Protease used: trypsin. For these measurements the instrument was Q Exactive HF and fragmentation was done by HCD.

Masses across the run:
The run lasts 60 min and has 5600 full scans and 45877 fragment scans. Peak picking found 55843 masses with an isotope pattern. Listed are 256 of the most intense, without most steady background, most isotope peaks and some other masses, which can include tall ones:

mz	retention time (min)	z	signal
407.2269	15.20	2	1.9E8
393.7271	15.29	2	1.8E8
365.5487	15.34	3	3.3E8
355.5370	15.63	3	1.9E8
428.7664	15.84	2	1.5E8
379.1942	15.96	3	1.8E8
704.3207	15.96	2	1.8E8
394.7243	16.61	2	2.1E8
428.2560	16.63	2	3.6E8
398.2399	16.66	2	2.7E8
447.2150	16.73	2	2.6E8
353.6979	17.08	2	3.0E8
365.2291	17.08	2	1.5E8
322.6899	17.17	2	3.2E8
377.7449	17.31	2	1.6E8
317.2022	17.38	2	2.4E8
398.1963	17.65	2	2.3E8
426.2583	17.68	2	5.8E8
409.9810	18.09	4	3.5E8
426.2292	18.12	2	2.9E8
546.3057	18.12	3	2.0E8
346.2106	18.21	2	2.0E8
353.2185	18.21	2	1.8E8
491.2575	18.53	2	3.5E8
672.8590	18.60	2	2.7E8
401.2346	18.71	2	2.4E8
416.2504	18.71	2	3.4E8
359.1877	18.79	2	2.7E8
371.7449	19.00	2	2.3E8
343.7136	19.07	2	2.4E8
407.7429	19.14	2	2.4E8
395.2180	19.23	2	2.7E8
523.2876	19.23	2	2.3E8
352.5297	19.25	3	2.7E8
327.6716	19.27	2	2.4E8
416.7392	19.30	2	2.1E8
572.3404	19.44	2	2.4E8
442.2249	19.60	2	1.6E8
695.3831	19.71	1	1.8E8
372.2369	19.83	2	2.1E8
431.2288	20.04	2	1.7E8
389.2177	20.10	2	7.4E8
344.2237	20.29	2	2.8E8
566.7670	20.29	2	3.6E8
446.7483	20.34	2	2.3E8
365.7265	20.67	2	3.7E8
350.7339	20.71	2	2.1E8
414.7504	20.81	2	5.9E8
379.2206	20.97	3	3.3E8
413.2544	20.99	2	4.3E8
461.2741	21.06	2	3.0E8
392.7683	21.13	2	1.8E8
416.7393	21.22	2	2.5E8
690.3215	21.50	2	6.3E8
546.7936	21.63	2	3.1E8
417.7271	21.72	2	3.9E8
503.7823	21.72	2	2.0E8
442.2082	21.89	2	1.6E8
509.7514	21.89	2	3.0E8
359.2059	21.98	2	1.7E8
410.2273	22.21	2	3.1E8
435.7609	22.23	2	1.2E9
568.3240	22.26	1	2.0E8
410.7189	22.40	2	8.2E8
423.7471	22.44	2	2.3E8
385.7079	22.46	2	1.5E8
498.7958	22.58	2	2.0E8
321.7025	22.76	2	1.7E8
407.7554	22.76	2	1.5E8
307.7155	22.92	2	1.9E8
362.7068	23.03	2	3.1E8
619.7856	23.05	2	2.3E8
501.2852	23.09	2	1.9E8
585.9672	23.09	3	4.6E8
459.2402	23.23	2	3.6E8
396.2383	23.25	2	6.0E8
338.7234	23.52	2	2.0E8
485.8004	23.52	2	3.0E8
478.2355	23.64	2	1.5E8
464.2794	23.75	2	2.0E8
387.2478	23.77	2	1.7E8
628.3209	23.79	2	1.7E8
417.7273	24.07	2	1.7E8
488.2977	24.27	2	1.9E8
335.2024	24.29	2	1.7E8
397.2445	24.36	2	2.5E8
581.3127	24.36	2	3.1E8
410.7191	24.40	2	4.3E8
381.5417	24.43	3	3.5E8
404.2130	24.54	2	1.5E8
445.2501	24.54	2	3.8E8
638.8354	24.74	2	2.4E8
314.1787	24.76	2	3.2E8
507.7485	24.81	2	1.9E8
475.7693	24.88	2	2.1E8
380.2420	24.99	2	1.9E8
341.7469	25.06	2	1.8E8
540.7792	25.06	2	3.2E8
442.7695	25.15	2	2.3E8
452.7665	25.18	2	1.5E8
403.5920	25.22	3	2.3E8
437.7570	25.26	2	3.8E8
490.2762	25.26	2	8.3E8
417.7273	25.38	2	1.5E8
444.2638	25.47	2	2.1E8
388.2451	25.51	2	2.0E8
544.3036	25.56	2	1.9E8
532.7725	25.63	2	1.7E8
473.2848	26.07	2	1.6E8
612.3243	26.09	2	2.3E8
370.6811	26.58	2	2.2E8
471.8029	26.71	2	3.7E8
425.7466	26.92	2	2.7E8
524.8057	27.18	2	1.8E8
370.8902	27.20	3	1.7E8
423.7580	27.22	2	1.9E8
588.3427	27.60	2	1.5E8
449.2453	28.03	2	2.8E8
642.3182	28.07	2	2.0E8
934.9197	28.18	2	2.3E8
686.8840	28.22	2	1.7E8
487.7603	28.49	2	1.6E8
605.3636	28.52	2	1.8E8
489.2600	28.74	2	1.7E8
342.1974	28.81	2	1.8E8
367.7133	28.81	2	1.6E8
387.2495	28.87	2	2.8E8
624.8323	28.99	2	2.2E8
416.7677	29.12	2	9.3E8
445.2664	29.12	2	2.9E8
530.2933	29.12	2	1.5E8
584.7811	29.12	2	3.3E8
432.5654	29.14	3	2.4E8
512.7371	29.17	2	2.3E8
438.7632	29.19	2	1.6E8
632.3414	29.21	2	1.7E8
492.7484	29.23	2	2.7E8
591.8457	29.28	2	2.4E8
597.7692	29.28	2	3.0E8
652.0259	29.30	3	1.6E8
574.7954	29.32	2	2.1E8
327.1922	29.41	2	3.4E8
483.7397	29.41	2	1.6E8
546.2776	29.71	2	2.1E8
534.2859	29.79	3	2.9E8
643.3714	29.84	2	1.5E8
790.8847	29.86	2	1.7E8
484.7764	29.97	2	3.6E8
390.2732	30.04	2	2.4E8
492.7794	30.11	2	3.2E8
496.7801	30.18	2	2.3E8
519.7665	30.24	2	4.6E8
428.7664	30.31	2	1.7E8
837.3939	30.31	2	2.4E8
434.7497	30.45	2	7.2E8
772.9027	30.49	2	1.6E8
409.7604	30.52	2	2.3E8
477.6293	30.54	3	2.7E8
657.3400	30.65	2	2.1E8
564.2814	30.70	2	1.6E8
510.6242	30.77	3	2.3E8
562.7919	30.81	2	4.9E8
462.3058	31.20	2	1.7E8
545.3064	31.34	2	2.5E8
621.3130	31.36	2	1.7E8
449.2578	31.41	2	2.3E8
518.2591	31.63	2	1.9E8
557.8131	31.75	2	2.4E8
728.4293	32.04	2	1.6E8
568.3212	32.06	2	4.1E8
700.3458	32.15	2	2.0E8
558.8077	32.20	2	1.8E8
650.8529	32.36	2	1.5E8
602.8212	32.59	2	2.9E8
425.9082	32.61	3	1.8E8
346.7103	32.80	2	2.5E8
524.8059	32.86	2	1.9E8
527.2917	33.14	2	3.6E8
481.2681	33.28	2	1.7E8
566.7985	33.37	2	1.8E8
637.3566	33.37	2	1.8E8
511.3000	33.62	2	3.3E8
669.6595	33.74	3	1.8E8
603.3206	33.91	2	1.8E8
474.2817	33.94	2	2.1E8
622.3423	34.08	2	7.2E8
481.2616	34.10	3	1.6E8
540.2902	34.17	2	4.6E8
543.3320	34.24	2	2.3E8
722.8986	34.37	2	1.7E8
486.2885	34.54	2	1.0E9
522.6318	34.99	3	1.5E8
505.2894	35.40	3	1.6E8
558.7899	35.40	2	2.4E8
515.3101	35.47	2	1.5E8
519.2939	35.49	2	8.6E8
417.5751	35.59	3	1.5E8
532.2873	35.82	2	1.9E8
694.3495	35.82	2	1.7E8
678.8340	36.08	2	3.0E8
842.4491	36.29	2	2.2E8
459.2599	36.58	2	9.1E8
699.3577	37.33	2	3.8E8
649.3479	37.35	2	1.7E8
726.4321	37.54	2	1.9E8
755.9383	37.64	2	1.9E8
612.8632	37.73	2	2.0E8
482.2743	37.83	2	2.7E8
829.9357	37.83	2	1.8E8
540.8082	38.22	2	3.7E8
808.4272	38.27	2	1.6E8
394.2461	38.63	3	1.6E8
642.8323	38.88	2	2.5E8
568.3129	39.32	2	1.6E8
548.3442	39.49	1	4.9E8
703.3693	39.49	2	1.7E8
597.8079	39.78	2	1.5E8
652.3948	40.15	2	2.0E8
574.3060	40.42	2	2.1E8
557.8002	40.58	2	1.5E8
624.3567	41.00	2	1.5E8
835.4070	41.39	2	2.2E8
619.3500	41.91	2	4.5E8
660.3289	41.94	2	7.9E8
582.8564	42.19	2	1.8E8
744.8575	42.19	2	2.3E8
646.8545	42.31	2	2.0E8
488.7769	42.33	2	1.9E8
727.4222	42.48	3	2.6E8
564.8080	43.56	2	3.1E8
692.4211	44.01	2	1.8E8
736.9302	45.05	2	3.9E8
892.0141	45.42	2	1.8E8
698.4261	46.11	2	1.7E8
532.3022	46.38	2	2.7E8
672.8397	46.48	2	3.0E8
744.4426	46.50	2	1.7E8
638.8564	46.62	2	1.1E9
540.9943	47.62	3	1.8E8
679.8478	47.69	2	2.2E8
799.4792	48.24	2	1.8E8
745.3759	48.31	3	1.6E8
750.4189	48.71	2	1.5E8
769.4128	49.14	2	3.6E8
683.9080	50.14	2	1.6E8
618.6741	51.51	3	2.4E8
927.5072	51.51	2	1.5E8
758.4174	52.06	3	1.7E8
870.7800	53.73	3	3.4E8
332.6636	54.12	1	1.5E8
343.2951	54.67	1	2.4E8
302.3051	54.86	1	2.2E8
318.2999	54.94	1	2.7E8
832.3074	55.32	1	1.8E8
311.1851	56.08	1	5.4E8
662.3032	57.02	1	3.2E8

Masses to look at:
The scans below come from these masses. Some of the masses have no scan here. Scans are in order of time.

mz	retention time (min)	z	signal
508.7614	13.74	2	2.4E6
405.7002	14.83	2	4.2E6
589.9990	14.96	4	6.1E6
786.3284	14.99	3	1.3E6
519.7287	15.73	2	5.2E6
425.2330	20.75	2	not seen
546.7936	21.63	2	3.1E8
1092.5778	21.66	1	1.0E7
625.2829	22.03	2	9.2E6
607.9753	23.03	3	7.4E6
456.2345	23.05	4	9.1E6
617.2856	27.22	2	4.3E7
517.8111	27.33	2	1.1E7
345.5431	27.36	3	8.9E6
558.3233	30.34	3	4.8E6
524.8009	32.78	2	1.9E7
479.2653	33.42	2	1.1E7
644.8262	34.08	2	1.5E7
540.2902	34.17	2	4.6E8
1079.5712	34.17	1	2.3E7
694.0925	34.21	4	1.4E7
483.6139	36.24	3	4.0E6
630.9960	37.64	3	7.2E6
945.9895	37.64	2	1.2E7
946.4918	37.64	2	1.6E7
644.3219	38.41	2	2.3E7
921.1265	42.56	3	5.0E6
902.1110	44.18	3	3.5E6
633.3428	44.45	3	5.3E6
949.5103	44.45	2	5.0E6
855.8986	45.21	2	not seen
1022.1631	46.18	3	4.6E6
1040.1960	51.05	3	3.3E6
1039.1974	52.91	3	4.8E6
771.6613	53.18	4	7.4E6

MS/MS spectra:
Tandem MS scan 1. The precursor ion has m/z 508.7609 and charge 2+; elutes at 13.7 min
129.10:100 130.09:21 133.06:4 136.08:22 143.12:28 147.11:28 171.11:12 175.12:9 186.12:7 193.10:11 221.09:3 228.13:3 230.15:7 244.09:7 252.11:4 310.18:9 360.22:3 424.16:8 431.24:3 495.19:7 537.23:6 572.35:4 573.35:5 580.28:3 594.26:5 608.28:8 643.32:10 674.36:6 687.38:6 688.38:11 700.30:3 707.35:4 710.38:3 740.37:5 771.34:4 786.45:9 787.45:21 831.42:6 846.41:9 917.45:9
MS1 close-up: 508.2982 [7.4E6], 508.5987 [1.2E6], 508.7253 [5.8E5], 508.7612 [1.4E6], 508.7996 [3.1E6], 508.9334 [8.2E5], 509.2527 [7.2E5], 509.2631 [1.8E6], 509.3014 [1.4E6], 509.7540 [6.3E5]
Assigned peaks:
129.10,y1-H2O
130.09,y1-NH3
136.08,Imm-Y
143.12,a2
147.11,y1
171.11,b2
228.13,b3
244.09,internal AGD
310.18,y2
424.16,internal GDHN
594.26,b6
674.36,y5
707.35,b7
846.41,y7
917.45,y8
Sequences that fit:
#1 VAGDHNIYK: 0.99

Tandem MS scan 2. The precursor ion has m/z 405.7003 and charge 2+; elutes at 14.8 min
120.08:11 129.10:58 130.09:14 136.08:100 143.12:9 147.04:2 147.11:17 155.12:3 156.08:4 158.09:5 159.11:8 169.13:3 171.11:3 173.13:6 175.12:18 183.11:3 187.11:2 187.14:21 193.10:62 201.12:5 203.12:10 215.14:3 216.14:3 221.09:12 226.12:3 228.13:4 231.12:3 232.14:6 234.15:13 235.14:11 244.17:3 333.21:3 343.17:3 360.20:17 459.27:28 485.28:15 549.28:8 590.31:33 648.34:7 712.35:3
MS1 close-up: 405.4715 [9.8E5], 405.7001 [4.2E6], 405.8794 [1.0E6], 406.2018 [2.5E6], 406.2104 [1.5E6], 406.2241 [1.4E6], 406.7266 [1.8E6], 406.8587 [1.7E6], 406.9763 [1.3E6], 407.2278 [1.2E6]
Assigned peaks:
136.08,Imm-Y
158.09,y1-NH3
175.12,y1
193.10,a2
221.09,b2
228.13,internal VQ
232.14,y2
343.17,y3-NH3
360.20,y3
459.27,y4
590.31,y5
Sequences that fit:
#1 GYMVQGR: 0.99

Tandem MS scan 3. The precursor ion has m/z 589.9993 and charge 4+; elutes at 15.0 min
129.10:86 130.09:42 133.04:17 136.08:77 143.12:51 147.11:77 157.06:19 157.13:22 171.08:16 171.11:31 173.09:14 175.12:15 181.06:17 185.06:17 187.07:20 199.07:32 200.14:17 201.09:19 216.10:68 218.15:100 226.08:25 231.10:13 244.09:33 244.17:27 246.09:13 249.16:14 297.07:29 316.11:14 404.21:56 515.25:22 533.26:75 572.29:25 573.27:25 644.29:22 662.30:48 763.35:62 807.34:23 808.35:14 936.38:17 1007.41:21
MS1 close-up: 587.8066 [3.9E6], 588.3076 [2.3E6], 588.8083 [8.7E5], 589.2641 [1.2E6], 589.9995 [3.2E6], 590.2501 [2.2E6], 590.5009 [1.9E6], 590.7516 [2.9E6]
Assigned peaks:
129.10,y1-H2O
130.09,y1-NH3
133.04,Imm-C(cam)
136.08,Imm-Y
147.11,y1
173.09,internal EA-CO
187.07,internal EG
200.14,y2-H2O
201.09,internal EA
216.10,a2
218.15,y2
226.08,b2-H2O
231.10,internal TE
244.09,b2
316.11,internal EEG
404.21,y4
515.25,y5-H2O
533.26,y5
644.29,y6-H2O
662.30,y6
763.35,y7
Sequences that fit:
#1 NESC(+57.02)GGHFREEYQTEEGEAK: 0.90

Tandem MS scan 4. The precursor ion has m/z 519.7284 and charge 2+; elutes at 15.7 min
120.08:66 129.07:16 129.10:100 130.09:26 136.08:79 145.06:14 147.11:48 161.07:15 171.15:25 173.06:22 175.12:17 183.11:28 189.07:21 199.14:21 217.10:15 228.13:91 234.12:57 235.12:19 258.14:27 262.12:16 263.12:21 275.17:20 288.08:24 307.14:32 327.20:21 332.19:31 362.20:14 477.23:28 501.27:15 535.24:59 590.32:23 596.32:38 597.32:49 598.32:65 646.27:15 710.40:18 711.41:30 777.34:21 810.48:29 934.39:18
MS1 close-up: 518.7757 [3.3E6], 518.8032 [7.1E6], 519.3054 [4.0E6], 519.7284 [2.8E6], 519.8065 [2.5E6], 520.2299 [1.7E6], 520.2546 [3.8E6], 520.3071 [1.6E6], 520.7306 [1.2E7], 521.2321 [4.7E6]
Assigned peaks:
120.08,Imm-F
129.10,y1-H2O
130.09,y1-NH3
147.11,y1
234.12,a2
262.12,b2
307.14,y2
535.24,y4
646.27,y5-NH3
777.34,y6
Sequences that fit:
#1 NFNQPMC(+57.02)K: 0.98
Likely also present: GAVVLPHGTGK, charge 2, m/z 518.30; its peaks: b2 129.07, b3 228.13, b4 327.20, y4 362.20, y6 596.32

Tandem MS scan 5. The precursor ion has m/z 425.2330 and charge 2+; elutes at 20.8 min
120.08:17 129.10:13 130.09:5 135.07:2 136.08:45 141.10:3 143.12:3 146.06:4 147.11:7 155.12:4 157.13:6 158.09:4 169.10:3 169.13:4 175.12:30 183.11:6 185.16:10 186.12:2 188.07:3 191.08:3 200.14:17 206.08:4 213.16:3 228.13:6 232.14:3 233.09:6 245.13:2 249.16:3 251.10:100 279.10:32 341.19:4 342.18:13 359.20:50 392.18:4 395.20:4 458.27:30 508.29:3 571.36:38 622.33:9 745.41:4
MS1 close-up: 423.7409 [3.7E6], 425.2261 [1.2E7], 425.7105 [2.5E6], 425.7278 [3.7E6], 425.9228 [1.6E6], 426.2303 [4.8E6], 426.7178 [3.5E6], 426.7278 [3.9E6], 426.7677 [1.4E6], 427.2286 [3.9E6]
Assigned peaks:
136.08,Imm-Y
158.09,y1-NH3
175.12,y1
200.14,a2
228.13,b2
232.14,y2
342.18,b3
395.20,y3
508.29,y4
622.33,y5
Sequences that fit:
#1 NLNIYGR: 0.98

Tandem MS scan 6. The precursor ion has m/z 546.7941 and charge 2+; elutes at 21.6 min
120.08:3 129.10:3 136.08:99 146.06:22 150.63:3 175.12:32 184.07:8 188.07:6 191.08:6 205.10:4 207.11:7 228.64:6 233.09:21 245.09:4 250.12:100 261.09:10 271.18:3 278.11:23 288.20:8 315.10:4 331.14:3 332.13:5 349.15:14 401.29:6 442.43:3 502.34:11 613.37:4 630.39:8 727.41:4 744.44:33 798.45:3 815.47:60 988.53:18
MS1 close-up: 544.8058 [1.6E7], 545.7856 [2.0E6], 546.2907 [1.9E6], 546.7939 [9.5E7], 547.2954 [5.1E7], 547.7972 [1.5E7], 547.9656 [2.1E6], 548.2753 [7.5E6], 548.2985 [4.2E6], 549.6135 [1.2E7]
Assigned peaks:
136.08,Imm-Y
175.12,y1
250.12,a2
261.09,b2-NH3
271.18,y2-NH3
278.11,b2
288.20,y2
331.14,b3-H2O
332.13,b3-NH3
349.15,b3
401.29,y3
502.34,y4
613.37,y5-NH3
630.39,y5
727.41,y6-NH3
744.44,y6
798.45,y7-NH3
815.47,y7
Sequences that fit:
#1 NYANQTLLR: 0.99

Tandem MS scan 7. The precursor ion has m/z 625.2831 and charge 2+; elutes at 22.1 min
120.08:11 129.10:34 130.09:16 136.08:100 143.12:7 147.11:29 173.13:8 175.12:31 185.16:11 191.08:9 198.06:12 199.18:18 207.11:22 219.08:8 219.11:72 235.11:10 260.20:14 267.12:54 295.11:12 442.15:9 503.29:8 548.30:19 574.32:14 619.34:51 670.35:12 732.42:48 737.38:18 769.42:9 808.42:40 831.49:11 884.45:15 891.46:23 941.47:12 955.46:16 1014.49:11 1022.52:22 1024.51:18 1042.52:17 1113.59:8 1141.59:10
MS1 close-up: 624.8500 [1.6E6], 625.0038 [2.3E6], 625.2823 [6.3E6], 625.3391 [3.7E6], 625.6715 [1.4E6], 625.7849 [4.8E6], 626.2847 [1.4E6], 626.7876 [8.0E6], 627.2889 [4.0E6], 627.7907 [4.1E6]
Assigned peaks:
129.10,y1-H2O
130.09,y1-NH3
136.08,Imm-Y
147.11,y1
267.12,a2
295.11,b2
442.15,b3
503.29,y4
574.32,y5
737.38,y6
808.42,y7
891.46,y8-CH4SO
955.46,y8
Sequences that fit:
#1 YMM(+15.99)AYANE(+14.02)VK: 0.50

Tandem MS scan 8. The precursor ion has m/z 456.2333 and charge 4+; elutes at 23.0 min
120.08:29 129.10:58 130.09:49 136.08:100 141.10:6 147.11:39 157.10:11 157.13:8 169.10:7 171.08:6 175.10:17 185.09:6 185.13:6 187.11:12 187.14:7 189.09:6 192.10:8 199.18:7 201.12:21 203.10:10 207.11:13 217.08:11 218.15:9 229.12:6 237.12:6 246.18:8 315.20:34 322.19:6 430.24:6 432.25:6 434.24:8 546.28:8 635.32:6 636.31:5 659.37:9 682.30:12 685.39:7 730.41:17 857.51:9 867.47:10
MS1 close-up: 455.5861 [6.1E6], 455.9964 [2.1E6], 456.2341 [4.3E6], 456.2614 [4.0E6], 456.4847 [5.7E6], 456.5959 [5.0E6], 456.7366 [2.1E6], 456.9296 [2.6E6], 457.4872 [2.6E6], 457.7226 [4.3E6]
Assigned peaks:
129.10,y1-H2O
130.09,y1-NH3
136.08,Imm-Y
141.10,internal PA-CO
147.11,y1
157.10,internal GV
169.10,internal PA
189.09,a2
201.12,y2-NH3
217.08,b2
218.15,y2
315.20,y3
322.19,internal LHA
430.24,y4
685.39,y7
Sequences that fit:
#1 TDVYEHLHAAGVVDPAK: 0.90

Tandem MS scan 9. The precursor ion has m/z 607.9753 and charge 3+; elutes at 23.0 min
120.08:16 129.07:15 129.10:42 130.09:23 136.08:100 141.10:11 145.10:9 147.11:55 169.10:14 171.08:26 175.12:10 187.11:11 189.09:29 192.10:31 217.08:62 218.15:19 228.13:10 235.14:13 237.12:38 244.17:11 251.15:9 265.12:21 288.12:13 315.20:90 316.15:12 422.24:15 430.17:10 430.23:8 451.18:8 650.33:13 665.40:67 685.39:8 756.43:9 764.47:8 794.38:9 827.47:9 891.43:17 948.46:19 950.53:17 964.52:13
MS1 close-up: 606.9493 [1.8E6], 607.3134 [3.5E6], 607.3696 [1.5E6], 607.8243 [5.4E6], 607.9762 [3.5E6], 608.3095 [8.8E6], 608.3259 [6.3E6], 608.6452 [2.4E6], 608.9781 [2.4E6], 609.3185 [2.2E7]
Same neutral mass as scan 8, in a different charge state and at about the same time. Shared peaks include that scan's b2, y1, y2, y3, y4 and y7.
Assigned peaks:
129.07,internal AG
129.10,y1-H2O
130.09,y1-NH3
136.08,Imm-Y
141.10,internal PA-CO
147.11,y1
169.10,internal PA
189.09,a2
217.08,b2
218.15,y2
228.13,internal AGV
251.15,internal HL
315.20,y3
316.15,b3
430.17,internal YEH
430.23,y4
685.39,y7
756.43,y8
827.47,y9
964.52,y10
Sequences that fit:
#1 TDVYEHLHAAGVVDPAK: 0.99
Likely also present: YTGEVPPNLPK, charge 2, m/z 607.82; its peaks: y2 244.17, b2 265.12, b4 451.18, y6 665.40, y7 764.47, y9 950.53

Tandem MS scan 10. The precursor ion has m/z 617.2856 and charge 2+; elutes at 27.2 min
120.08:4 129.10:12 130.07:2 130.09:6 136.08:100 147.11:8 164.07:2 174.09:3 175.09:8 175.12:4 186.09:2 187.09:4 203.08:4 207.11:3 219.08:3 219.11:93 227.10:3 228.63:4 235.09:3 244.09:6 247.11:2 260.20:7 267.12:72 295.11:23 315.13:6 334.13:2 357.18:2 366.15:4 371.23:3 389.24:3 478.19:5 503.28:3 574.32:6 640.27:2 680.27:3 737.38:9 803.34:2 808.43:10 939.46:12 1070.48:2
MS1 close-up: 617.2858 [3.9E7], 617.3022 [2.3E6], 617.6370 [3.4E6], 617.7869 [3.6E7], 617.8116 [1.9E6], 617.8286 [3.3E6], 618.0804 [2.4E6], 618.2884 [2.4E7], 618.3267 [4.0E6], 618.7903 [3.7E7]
Assigned peaks:
129.10,y1-H2O
130.09,y1-NH3
136.08,Imm-Y
147.11,y1
175.09,internal MA-CO
186.09,internal AN
203.08,internal MA
267.12,a2
295.11,b2
334.13,internal MMA
357.18,internal NE(+14.02)V
366.15,internal MAY
371.23,y3-H2O
389.24,y3
503.28,y4
574.32,y5
737.38,y6
808.43,y7
939.46,y8
1070.48,y9
Sequences that fit:
#1 YMMAYANE(+14.02)VK: 0.55

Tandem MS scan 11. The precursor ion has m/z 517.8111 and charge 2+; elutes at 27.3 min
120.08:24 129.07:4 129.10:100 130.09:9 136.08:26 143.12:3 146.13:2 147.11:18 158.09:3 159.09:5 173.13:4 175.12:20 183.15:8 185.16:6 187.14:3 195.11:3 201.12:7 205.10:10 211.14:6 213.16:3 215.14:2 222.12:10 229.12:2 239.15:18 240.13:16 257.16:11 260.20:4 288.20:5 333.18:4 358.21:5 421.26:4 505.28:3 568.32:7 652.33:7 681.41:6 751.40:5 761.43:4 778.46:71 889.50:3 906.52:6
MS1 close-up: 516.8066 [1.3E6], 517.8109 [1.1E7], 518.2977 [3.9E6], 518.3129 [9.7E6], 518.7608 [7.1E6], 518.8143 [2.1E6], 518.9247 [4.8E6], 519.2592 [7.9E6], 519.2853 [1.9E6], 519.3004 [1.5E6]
Assigned peaks:
120.08,Imm-F
158.09,y1-NH3
175.12,y1
183.15,internal PL-CO
211.14,internal PL
239.15,b2-H2O
240.13,b2-NH3
257.16,b2
358.21,internal PLF
421.26,y3
505.28,internal PLFF
568.32,y4
681.41,y5
778.46,y6
889.50,y7-NH3
906.52,y7
Sequences that fit:
#1 KQPLFFVR: 0.99

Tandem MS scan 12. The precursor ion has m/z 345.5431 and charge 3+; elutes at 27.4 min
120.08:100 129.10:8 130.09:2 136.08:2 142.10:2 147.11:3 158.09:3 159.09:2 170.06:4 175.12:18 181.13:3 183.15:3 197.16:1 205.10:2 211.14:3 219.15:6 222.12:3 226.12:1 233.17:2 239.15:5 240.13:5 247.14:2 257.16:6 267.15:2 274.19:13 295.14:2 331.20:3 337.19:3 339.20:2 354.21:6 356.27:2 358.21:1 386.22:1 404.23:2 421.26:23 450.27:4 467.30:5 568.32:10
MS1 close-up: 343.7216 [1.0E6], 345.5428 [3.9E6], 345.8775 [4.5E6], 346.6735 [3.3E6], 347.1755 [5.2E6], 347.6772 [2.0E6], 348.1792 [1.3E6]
The same neutral mass as scan 11, in a different charge state and at about the same time. Recurring here: that scan's b2, y1, y3 and y4.
Assigned peaks:
120.08,b2-H2O^2+
158.09,y1-NH3
175.12,y1
183.15,internal PL-CO
211.14,internal PL
219.15,internal FV-CO
226.12,internal QP
239.15,b2-H2O
240.13,b2-NH3
247.14,internal FV
257.16,b2
267.15,internal FF-CO
274.19,y2
295.14,internal FF
337.19,b3-NH3
339.20,internal QPL
354.21,b3
358.21,internal PLF
404.23,y3-NH3
421.26,y3
450.27,b4-NH3
467.30,b4
568.32,y4
Sequences that fit:
#1 KQPLFFVR: 0.99

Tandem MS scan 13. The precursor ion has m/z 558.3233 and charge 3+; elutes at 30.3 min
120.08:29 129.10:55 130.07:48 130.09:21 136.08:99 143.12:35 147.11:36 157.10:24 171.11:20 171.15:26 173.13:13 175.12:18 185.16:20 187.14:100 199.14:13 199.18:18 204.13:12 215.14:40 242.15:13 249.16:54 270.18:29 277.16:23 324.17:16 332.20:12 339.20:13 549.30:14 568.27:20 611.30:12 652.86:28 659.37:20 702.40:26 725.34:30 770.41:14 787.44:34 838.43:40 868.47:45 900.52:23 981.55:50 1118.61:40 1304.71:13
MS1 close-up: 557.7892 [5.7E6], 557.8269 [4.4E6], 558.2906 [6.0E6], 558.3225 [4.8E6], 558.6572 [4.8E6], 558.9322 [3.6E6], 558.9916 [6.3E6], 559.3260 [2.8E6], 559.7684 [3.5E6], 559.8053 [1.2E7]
Assigned peaks:
120.08,Imm-F
129.10,a2
130.09,y1-NH3
136.08,Imm-Y
143.12,internal GL-CO
147.11,y1
157.10,b2
171.11,internal GL
249.16,internal LY-CO
270.18,b3
277.16,internal LY
324.17,internal SVH
549.30,y5
652.86,y11^2+
702.40,y12^2+
787.44,y14^2+
868.47,y7
981.55,y8
1118.61,y9
1304.71,y11
Sequences that fit:
#1 VGLVSVHLYRPFSAK: 0.99

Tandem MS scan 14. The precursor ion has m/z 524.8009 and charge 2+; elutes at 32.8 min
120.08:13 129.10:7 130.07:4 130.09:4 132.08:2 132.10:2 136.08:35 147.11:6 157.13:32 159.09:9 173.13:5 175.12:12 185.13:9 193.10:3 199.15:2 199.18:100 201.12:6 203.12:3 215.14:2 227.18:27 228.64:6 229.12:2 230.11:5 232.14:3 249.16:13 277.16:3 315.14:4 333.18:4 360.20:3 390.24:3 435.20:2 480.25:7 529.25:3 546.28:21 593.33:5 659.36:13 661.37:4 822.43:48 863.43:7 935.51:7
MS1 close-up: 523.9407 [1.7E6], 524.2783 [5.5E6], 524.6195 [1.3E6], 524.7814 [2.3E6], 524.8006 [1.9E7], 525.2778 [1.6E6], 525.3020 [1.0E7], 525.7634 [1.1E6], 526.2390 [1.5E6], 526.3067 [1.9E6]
Assigned peaks:
136.08,Imm-Y
159.09,Imm-W
175.12,y1
199.18,a2
227.18,b2
232.14,y2
249.16,internal IY-CO
277.16,internal IY
315.14,internal WQ
360.20,y3
390.24,b3
529.25,y4-NH3
546.28,y4
659.36,y5
822.43,y6
935.51,y7
Sequences that fit:
#1 IIYIWQGR: 0.99

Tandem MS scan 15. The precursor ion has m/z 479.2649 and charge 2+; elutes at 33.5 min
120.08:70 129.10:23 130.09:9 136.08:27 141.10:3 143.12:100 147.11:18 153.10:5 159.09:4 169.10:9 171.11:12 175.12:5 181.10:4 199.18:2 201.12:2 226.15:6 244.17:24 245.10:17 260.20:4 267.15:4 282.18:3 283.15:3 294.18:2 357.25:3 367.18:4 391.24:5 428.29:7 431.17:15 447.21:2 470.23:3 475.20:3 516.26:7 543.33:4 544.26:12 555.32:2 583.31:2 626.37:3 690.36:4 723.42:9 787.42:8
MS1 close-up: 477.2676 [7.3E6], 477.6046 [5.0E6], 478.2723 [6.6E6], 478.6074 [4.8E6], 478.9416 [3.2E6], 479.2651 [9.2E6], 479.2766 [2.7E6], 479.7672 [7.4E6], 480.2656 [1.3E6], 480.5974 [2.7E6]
Assigned peaks:
129.10,y1-H2O
130.09,y1-NH3
143.12,a2
147.11,y1
153.10,b2-H2O
159.09,Imm-W
171.11,b2
226.15,y2-H2O
244.17,y2
245.10,internal PM(+15.99)
357.25,y3
431.17,internal PM(+15.99)W
447.21,internal M(+15.99)WL
543.33,y4
544.26,internal LPM(+15.99)W
626.37,y5-CH4SO
690.36,y5
723.42,y6-CH4SO
787.42,y6
Sequences that fit:
#1 GLPM(+15.99)WLPK: 0.99

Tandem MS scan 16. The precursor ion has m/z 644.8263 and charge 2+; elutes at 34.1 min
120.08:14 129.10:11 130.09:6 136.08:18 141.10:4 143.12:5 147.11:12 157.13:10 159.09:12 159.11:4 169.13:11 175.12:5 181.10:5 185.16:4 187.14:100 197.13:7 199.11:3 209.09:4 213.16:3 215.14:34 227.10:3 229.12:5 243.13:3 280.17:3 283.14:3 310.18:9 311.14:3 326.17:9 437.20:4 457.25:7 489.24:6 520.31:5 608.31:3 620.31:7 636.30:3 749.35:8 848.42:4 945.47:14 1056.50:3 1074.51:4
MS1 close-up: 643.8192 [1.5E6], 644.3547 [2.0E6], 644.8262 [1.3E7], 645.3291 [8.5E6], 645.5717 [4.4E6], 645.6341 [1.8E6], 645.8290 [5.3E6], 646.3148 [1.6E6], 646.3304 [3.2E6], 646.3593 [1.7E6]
Assigned peaks:
120.08,Imm-F
129.10,y1-H2O
130.09,y1-NH3
136.08,Imm-Y
147.11,y1
187.14,a2
197.13,b2-H2O
199.11,internal EP-CO
209.09,internal EP-H2O
215.14,b2
227.10,internal EP
229.12,internal VE
243.13,internal LE
283.14,internal YF-CO
310.18,y2
311.14,internal YF
326.17,b3-H2O
457.25,y3
489.24,internal PVEY
620.31,y4
636.30,internal PVEYF
749.35,y5
848.42,y6
945.47,y7
1056.50,y8-H2O
1074.51,y8
Sequences that fit:
#1 TLEPVEYFYK: 0.99

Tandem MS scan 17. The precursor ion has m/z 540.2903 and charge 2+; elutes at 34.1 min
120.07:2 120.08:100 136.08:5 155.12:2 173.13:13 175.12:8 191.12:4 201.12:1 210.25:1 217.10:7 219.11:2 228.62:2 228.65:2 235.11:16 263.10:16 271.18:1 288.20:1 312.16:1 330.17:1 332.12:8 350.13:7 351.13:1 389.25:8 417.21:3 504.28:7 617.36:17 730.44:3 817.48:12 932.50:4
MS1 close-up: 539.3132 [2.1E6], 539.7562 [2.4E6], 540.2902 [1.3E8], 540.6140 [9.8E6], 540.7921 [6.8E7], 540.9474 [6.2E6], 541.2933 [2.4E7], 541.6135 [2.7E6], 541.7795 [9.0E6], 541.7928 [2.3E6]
Assigned peaks:
120.08,Imm-F
173.13,internal SI-CO
175.12,y1
201.12,internal SI
235.11,a2
263.10,b2
271.18,y2-NH3
288.20,y2
312.16,internal SIE-H2O
330.17,internal SIE
332.12,b3-H2O
350.13,b3
617.36,y5
730.44,y6
817.48,y7
Sequences that fit:
#1 DFSIESLLR: 0.99

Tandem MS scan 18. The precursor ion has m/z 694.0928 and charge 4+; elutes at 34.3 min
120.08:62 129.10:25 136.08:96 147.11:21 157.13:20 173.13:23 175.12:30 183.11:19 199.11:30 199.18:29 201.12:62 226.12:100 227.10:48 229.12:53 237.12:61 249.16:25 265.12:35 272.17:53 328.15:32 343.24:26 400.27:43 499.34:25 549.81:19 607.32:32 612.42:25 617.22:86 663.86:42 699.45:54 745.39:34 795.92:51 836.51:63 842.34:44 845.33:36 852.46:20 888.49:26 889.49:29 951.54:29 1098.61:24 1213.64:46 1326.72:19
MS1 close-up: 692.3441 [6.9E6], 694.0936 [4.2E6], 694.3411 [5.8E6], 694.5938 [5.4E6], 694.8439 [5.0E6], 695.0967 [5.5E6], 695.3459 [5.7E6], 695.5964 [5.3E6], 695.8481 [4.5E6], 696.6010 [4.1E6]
Assigned peaks:
120.08,Imm-F
136.08,Imm-Y
175.12,y1
199.11,internal PE-CO
201.12,a2
226.12,internal PQ
227.10,internal PE
229.12,b2
237.12,internal TY-CO
265.12,internal TY
272.17,y2
328.15,internal PET
400.27,y3
499.34,y4
549.81,y9^2+
607.32,y10^2+
612.42,y5
617.22,internal PETC(+57.02)E
663.86,y11^2+
699.45,y6
745.39,y12^2+
795.92,y13^2+
836.51,y7
845.33,b7
852.46,y14^2+
951.54,y8
1098.61,y9
1213.64,y10
1326.72,y11
Sequences that fit:
#1 IDPETC(+57.02)EPQITYIDFDHSLVKPR: 0.99

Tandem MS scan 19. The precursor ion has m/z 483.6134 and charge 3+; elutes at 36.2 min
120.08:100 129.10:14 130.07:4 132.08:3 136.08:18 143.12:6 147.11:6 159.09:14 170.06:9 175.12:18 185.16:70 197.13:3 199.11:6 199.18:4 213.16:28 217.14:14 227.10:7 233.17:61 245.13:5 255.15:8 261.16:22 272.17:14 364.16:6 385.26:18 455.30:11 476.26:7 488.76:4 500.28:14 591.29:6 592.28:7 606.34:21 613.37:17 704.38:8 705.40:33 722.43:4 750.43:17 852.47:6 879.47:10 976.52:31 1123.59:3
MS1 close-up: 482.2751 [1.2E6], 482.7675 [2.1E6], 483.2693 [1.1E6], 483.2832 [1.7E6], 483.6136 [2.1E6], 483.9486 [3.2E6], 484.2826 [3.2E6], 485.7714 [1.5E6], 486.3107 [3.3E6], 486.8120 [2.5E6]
Assigned peaks:
120.08,Imm-F
175.12,y1
185.16,a2
199.11,internal PE-CO
213.16,b2
217.14,internal FP-CO
227.10,internal PE
233.17,internal IF-CO
245.13,internal FP
255.15,y2-NH3
261.16,internal IF
272.17,y2
364.16,internal PEH
385.26,y3
455.30,b4-H2O
488.76,y8^2+
500.28,y4
613.37,y5
750.43,y6
879.47,y7
976.52,y8
1123.59,y9
Sequences that fit:
#1 IVIFPEHLDIPR: 0.99

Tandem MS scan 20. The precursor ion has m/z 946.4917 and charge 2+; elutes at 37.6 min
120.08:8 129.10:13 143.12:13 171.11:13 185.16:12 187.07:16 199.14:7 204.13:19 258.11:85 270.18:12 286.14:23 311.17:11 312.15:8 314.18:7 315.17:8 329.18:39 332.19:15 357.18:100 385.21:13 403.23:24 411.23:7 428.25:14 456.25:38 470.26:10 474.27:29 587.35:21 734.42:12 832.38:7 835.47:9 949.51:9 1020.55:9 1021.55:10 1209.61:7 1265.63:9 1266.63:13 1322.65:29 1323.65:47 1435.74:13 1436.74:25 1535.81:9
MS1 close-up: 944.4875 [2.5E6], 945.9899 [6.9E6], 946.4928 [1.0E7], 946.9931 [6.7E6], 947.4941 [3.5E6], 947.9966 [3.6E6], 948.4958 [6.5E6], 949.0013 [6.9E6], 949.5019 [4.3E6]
Assigned peaks:
120.08,Imm-F
129.10,y1-H2O
143.12,internal AV-CO
171.11,internal AV
187.07,b2
199.14,internal VV
204.13,y2
258.11,b3
270.18,internal AVV
286.14,internal DAV
314.18,y3-H2O
315.17,y3-NH3
329.18,a4
332.19,y3
357.18,b4
385.21,internal DAVV
403.23,y4
428.25,a5
456.25,b5
474.27,y5
587.35,y6
734.42,y7
835.47,y8
949.51,y9
1020.55,y10
1021.55,y10 isotope
1265.63,y13
1266.63,y13 isotope
1322.65,y14
1323.65,y14 isotope
1435.74,y15
1436.74,y15 isotope
Sequences that fit:
#1 ADAVVIGGGMANTFLAAQGK selected as M+1: 0.99

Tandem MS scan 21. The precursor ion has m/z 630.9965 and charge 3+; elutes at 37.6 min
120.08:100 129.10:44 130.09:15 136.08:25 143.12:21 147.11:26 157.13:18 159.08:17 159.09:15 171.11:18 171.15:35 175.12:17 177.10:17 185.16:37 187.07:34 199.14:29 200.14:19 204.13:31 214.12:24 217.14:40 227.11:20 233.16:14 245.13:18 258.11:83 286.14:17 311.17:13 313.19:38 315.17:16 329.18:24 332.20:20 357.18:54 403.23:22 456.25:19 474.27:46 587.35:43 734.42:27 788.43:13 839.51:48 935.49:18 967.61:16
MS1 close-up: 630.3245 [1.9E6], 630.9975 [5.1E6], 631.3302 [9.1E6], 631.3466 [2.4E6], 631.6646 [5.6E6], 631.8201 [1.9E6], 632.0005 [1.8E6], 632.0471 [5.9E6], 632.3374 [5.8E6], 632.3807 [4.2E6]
Assigned peaks:
120.08,Imm-F
129.10,y1-H2O
130.09,y1-NH3
143.12,internal AV-CO
147.11,y1
159.08,a2
171.11,internal AV
171.15,internal VV-CO
187.07,b2
199.14,internal VV
204.13,y2
258.11,b3
286.14,internal DAV
315.17,y3-NH3
329.18,a4
332.20,internal FLA
357.18,b4
403.23,y4
456.25,b5
474.27,y5
587.35,y6
734.42,y7
Sequences that fit:
#1 ADAVVIGGGMANTFLAAQGK: 0.99

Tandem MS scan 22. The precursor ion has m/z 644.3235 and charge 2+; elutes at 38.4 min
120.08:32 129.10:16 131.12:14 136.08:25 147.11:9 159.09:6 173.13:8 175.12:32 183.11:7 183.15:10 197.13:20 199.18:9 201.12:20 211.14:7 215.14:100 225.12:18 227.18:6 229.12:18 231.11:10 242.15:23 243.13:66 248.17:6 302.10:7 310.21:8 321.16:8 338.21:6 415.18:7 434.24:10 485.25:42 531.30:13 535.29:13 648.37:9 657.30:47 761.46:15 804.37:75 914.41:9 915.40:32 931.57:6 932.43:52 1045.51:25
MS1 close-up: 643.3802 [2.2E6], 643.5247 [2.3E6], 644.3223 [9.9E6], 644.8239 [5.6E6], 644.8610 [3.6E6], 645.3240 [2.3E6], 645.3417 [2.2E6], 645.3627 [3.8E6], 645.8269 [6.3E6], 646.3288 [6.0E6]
Assigned peaks:
120.08,Imm-F
136.08,Imm-Y
175.12,y1
199.18,internal LI-CO
215.14,a2
225.12,b2-H2O
227.18,internal LI
242.15,internal IQ
243.13,b2
321.16,y2-NH3
338.21,b3-H2O
485.25,y3
657.30,y5
804.37,y6
914.41,y7-H2O
915.40,y7-NH3
932.43,y7
1045.51,y8
Sequences that fit:
#1 ELIQFGDFYR: 0.99

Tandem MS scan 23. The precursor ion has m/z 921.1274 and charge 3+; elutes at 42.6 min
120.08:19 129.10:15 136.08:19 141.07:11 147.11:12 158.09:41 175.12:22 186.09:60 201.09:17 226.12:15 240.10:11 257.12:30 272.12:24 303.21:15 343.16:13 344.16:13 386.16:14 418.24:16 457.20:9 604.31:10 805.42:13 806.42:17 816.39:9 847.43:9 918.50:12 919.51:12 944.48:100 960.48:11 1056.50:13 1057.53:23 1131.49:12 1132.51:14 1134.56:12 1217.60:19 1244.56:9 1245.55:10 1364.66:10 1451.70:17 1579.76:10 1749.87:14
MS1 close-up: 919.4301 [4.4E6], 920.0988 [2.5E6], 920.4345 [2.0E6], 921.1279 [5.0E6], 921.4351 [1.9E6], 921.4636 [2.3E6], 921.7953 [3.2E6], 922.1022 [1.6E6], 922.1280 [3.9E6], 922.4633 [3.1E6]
Assigned peaks:
120.08,Imm-F
129.10,y1-H2O
147.11,y1
158.09,a2
186.09,b2
201.09,internal AE
240.10,b3-NH3
257.12,b3
272.12,internal AAE
303.21,y2
343.16,internal AAEA
386.16,b4
418.24,y3
457.20,b5
604.31,y5
847.43,y8
944.48,y9
960.48,y18^2+
1217.60,y11
1364.66,y12
1451.70,y13
1579.76,y14
1749.87,y16
Sequences that fit:
#1 NAAEAAEAIGIGLQSFC(+57.02)IPGSVADDRK selected as M+1: 0.99

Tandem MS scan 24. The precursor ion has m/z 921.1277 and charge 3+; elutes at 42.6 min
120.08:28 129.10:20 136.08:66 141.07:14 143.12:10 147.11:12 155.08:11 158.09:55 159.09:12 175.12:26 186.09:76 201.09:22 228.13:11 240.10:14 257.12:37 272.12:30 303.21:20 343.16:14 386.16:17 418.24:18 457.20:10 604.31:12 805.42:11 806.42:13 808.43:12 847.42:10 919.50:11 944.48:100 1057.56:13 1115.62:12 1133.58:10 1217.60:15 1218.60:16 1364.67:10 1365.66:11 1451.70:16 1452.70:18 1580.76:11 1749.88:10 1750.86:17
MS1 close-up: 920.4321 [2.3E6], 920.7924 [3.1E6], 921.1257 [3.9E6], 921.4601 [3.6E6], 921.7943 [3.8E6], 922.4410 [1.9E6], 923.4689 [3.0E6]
Assigned peaks:
120.08,Imm-F
129.10,y1-H2O
147.11,y1
155.08,internal PG
158.09,a2
186.09,b2
201.09,internal AE
228.13,internal GIG
240.10,b3-NH3
257.12,b3
272.12,internal AAE
303.21,y2
343.16,internal AAEA
386.16,b4
418.24,y3
457.20,b5
604.31,y5
847.42,y8
944.48,y9
1057.56,y10
1217.60,y11
1218.60,y11 isotope
1364.67,y12
1365.66,y12 isotope
1451.70,y13
1452.70,y13 isotope
Sequences that fit:
#1 NAAEAAEAIGIGLQSFC(+57.02)IPGSVADDRK selected as M+1: 0.98

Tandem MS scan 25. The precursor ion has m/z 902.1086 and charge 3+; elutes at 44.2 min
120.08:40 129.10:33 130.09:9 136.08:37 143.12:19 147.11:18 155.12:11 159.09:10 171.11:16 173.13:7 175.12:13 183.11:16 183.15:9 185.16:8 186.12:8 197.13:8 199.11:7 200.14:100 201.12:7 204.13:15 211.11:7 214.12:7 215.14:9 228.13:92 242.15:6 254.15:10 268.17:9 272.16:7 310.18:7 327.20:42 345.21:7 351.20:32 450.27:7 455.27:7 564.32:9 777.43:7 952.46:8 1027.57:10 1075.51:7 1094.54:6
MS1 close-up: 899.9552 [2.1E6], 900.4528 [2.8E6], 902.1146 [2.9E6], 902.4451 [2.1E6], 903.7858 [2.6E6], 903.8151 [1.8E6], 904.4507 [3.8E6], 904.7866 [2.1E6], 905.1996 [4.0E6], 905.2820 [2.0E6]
Assigned peaks: none
Sequences that fit: no confident match
Seems to contain ions of: NLVQVMDGYFDQGAHHLNVNVFGK, charge 3, m/z 901.44; its peaks: y1 147.11, y2 204.13, b2 228.13, b3 327.20, y3 351.20, y4 450.27, y5 564.32, y7 777.43, y9 1027.57

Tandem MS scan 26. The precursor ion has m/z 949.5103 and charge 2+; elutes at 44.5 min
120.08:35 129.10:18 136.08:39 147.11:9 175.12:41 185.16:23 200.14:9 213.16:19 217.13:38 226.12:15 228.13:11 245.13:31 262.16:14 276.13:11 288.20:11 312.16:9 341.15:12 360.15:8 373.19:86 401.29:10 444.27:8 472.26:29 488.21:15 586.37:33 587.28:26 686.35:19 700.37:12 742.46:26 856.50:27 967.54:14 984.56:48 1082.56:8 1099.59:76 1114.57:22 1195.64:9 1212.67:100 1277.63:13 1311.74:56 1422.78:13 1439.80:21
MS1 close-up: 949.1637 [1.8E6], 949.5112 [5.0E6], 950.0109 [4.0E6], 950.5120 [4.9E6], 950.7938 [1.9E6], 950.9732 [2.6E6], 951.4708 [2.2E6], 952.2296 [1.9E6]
Assigned peaks:
120.08,Imm-F
185.16,internal VL-CO
200.14,internal QV-CO
213.16,internal VL
217.13,internal PF-CO
228.13,internal QV
245.13,internal PF
276.13,internal FQ
288.20,y2
312.16,b3
360.15,internal DPF
373.19,internal PFQ
401.29,y3
472.26,internal PFQV
488.21,internal DPFQ
586.37,y5
587.28,b5
686.35,b6
700.37,internal PFQVLD
742.46,y7
856.50,y8
967.54,y9-NH3
984.56,y9
1082.56,y10-NH3
1099.59,y10
1195.64,y11-NH3
1212.67,y11
1311.74,y12
1422.78,y13-NH3
1439.80,y13
Sequences that fit:
#1 VDPFQVLDQNGVGQLVR(+14.02): 0.35

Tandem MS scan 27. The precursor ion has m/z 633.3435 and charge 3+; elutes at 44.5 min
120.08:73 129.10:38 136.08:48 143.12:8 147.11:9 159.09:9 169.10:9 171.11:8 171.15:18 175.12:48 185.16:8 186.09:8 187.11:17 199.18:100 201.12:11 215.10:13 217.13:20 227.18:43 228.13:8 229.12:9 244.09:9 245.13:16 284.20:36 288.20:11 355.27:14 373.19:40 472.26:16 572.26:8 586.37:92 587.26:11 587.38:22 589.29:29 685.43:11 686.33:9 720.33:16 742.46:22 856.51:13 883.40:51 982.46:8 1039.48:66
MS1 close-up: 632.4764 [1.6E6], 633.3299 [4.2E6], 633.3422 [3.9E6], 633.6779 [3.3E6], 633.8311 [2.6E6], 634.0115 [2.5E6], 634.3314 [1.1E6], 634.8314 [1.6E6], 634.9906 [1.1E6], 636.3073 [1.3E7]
Assigned peaks: none
Sequences that fit: no reliable match

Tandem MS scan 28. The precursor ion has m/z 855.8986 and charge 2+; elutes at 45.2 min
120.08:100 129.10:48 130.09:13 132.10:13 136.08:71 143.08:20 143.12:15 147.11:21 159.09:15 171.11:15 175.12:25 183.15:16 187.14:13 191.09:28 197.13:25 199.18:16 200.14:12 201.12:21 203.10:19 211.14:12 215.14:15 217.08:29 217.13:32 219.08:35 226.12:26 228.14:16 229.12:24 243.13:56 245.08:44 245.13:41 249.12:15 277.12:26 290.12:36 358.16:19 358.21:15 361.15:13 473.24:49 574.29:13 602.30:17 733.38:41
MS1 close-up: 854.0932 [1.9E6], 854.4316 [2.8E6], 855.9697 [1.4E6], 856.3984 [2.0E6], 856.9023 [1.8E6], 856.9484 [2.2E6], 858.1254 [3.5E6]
Assigned peaks:
120.08,Imm-F
132.10,y1
191.09,a2
219.08,b2
243.13,y2-H2O
290.12,b3
358.16,y3-H2O
358.21,internal PFL
361.15,b4
473.24,internal PFLD
733.38,y6
Sequences that fit:
#1 SMAASGDLGSTPFLDEL: 0.90

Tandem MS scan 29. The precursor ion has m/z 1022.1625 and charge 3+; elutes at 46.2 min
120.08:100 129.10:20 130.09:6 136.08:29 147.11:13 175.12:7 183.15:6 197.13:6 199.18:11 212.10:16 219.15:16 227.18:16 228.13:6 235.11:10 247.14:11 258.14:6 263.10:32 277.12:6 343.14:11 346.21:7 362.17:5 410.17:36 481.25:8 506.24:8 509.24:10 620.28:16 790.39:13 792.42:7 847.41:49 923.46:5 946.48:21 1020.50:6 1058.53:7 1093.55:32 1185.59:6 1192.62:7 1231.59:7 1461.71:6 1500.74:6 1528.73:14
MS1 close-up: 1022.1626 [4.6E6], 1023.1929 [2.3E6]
Assigned peaks:
120.08,Imm-F
129.10,y1-H2O
130.09,y1-NH3
136.08,Imm-Y
147.11,y1
197.13,internal PV
212.10,internal PN
219.15,internal FV-CO
228.13,internal IN
235.11,a2
247.14,internal FV
258.14,y2-NH3
263.10,b2
277.12,internal FE
343.14,internal MPN
346.21,y3
362.17,internal DFV
410.17,b3
481.25,a4
506.24,y4
509.24,b4
620.28,y5
790.39,y7
847.41,y8
946.48,y9
1093.55,y10
1192.62,y11
1500.74,a12
1528.73,b12
Sequences that fit:
#1 FDFVFEYPRPVMPNMVFVGGINC(+57.02)AQK selected as M+2: 0.70
#2 FDFVFEYPRPVMPN(+0.98)MVFVGGINC(+57.02)AQK selected as M+1: 0.30
A deamidated peptide is hard to tell from a heavier isotope of the unmodified one.

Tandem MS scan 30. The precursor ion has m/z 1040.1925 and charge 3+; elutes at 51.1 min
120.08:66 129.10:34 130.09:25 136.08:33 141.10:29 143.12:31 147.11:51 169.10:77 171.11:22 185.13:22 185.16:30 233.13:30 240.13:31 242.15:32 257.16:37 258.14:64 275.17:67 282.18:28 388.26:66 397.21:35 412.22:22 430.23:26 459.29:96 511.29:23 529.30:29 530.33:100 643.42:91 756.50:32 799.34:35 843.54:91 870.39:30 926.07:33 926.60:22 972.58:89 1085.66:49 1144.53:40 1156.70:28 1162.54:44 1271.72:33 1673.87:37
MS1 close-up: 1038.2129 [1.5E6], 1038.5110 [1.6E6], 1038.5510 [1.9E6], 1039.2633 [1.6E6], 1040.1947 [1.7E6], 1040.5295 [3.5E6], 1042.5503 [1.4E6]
Assigned peaks:
120.08,Imm-F
129.10,y1-H2O
130.09,y1-NH3
141.10,internal AP-CO
143.12,a2
147.11,y1
169.10,internal AP
171.11,b2
185.13,internal AL
240.13,b3-H2O
242.15,internal IQ
257.16,y2-H2O
258.14,b3
275.17,y2
282.18,internal PAL
388.26,y3
397.21,internal PALN(+0.98)
412.22,b5-H2O
430.23,b5
459.29,y4
511.29,b6-H2O
529.30,b6
530.33,y5
643.42,y6
756.50,y7
843.54,y8
972.58,y9
1085.66,y10
1144.53,b13-H2O
1156.70,y11
1162.54,b13
1271.72,y12
1673.87,y16
Sequences that fit:
#1 GLSTAVGDEGGFAPALN(+0.98)GTEDALESILAAIQK selected as M+2: 0.90

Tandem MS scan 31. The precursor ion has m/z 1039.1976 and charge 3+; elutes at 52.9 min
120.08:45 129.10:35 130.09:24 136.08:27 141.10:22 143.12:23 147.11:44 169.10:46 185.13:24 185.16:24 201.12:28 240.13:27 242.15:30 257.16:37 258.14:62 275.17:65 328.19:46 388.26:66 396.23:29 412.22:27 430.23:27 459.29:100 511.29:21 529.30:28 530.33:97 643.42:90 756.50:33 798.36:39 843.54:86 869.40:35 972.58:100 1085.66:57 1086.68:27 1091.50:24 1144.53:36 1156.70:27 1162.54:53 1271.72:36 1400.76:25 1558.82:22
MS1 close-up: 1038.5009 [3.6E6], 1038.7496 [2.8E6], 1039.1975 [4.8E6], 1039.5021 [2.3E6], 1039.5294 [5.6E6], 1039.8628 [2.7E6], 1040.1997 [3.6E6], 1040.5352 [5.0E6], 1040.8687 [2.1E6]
Assigned peaks:
120.08,Imm-F
129.10,y1-H2O
130.09,y1-NH3
141.10,internal AP-CO
143.12,a2
147.11,y1
169.10,internal AP
185.13,internal AL
201.12,internal LS
240.13,b3-H2O
242.15,internal IQ
257.16,y2-H2O
258.14,b3
275.17,y2
388.26,y3
396.23,internal PALN
412.22,b5-H2O
430.23,b5
459.29,y4
511.29,b6-H2O
529.30,b6
530.33,y5
643.42,y6
756.50,y7
843.54,y8
869.40,b10-H2O
972.58,y9
1085.66,y10
1091.50,b12
1144.53,b13-H2O
1156.70,y11
1162.54,b13
1271.72,y12
1400.76,y13
1558.82,y15
Sequences that fit:
#1 GLSTAVGDEGGFAPALNGTEDALESILAAIQK: 0.99

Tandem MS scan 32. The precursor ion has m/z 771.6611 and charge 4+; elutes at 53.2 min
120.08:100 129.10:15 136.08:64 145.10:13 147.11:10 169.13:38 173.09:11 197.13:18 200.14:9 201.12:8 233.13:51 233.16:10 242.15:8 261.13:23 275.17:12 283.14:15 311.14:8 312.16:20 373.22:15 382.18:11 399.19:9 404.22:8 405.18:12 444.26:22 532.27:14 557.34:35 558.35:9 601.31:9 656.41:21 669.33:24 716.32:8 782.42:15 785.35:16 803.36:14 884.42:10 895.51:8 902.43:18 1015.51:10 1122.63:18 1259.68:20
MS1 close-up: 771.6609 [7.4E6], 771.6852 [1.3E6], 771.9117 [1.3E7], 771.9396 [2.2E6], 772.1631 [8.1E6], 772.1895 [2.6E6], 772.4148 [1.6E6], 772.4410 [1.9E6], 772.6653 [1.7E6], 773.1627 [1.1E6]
Assigned peaks:
120.08,Imm-F
129.10,y1-H2O
136.08,Imm-Y
147.11,y1
197.13,b2-CH4SO
200.14,y2-H2O
201.12,y2-NH3
233.13,a2
261.13,b2
275.17,y3
283.14,internal FY-CO
311.14,internal FY
312.16,internal PVD
382.18,internal FYA
399.19,internal SPVD
404.22,y4
405.18,b4
532.27,y5
601.31,b6
669.33,y6
716.32,b7
782.42,y7
785.35,b8-H2O
803.36,b8
884.42,b9-H2O
895.51,y8
902.43,b9
1015.51,b10
1122.63,y10
1259.68,y11
Sequences that fit:
#1 M(+15.99)LGSPVDSVLFYAITTLHNLLLHQEGAK: 0.99

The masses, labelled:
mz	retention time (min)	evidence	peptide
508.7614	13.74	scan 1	VAGDHNIYK
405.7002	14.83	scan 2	GYMVQGR
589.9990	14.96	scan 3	NESC(+57.02)GGHFREEYQTEEGEAK
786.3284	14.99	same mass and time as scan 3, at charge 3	NESC(+57.02)GGHFREEYQTEEGEAK
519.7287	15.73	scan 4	NFNQPMC(+57.02)K
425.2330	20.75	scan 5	NLNIYGR
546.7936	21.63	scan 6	NYANQTLLR
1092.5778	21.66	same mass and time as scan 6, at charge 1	NYANQTLLR
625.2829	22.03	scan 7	YMM(+15.99)AYANE(+14.02)VK (uncertain)
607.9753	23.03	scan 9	TDVYEHLHAAGVVDPAK
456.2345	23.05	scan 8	TDVYEHLHAAGVVDPAK
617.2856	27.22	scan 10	YMMAYANE(+14.02)VK (uncertain)
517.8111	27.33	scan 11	KQPLFFVR
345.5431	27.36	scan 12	KQPLFFVR
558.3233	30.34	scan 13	VGLVSVHLYRPFSAK
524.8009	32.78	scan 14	IIYIWQGR
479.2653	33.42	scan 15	GLPM(+15.99)WLPK
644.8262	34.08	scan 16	TLEPVEYFYK
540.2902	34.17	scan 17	DFSIESLLR
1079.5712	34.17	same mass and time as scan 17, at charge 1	DFSIESLLR
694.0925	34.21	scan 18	IDPETC(+57.02)EPQITYIDFDHSLVKPR
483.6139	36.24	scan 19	IVIFPEHLDIPR
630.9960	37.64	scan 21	ADAVVIGGGMANTFLAAQGK
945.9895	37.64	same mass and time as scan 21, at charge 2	ADAVVIGGGMANTFLAAQGK
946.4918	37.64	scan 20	ADAVVIGGGMANTFLAAQGK selected as M+1
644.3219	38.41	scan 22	ELIQFGDFYR
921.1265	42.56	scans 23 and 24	NAAEAAEAIGIGLQSFC(+57.02)IPGSVADDRK selected as M+1
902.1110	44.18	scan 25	unlabelled
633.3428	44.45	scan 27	unlabelled
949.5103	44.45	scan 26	VDPFQVLDQNGVGQLVR(+14.02) (only a guess)
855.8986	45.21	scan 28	SMAASGDLGSTPFLDEL
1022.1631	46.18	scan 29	FDFVFEYPRPVMPNMVFVGGINC(+57.02)AQK selected as M+2 (uncertain)
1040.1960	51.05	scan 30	GLSTAVGDEGGFAPALN(+0.98)GTEDALESILAAIQK selected as M+2
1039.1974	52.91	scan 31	GLSTAVGDEGGFAPALNGTEDALESILAAIQK
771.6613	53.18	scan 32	M(+15.99)LGSPVDSVLFYAITTLHNLLLHQEGAK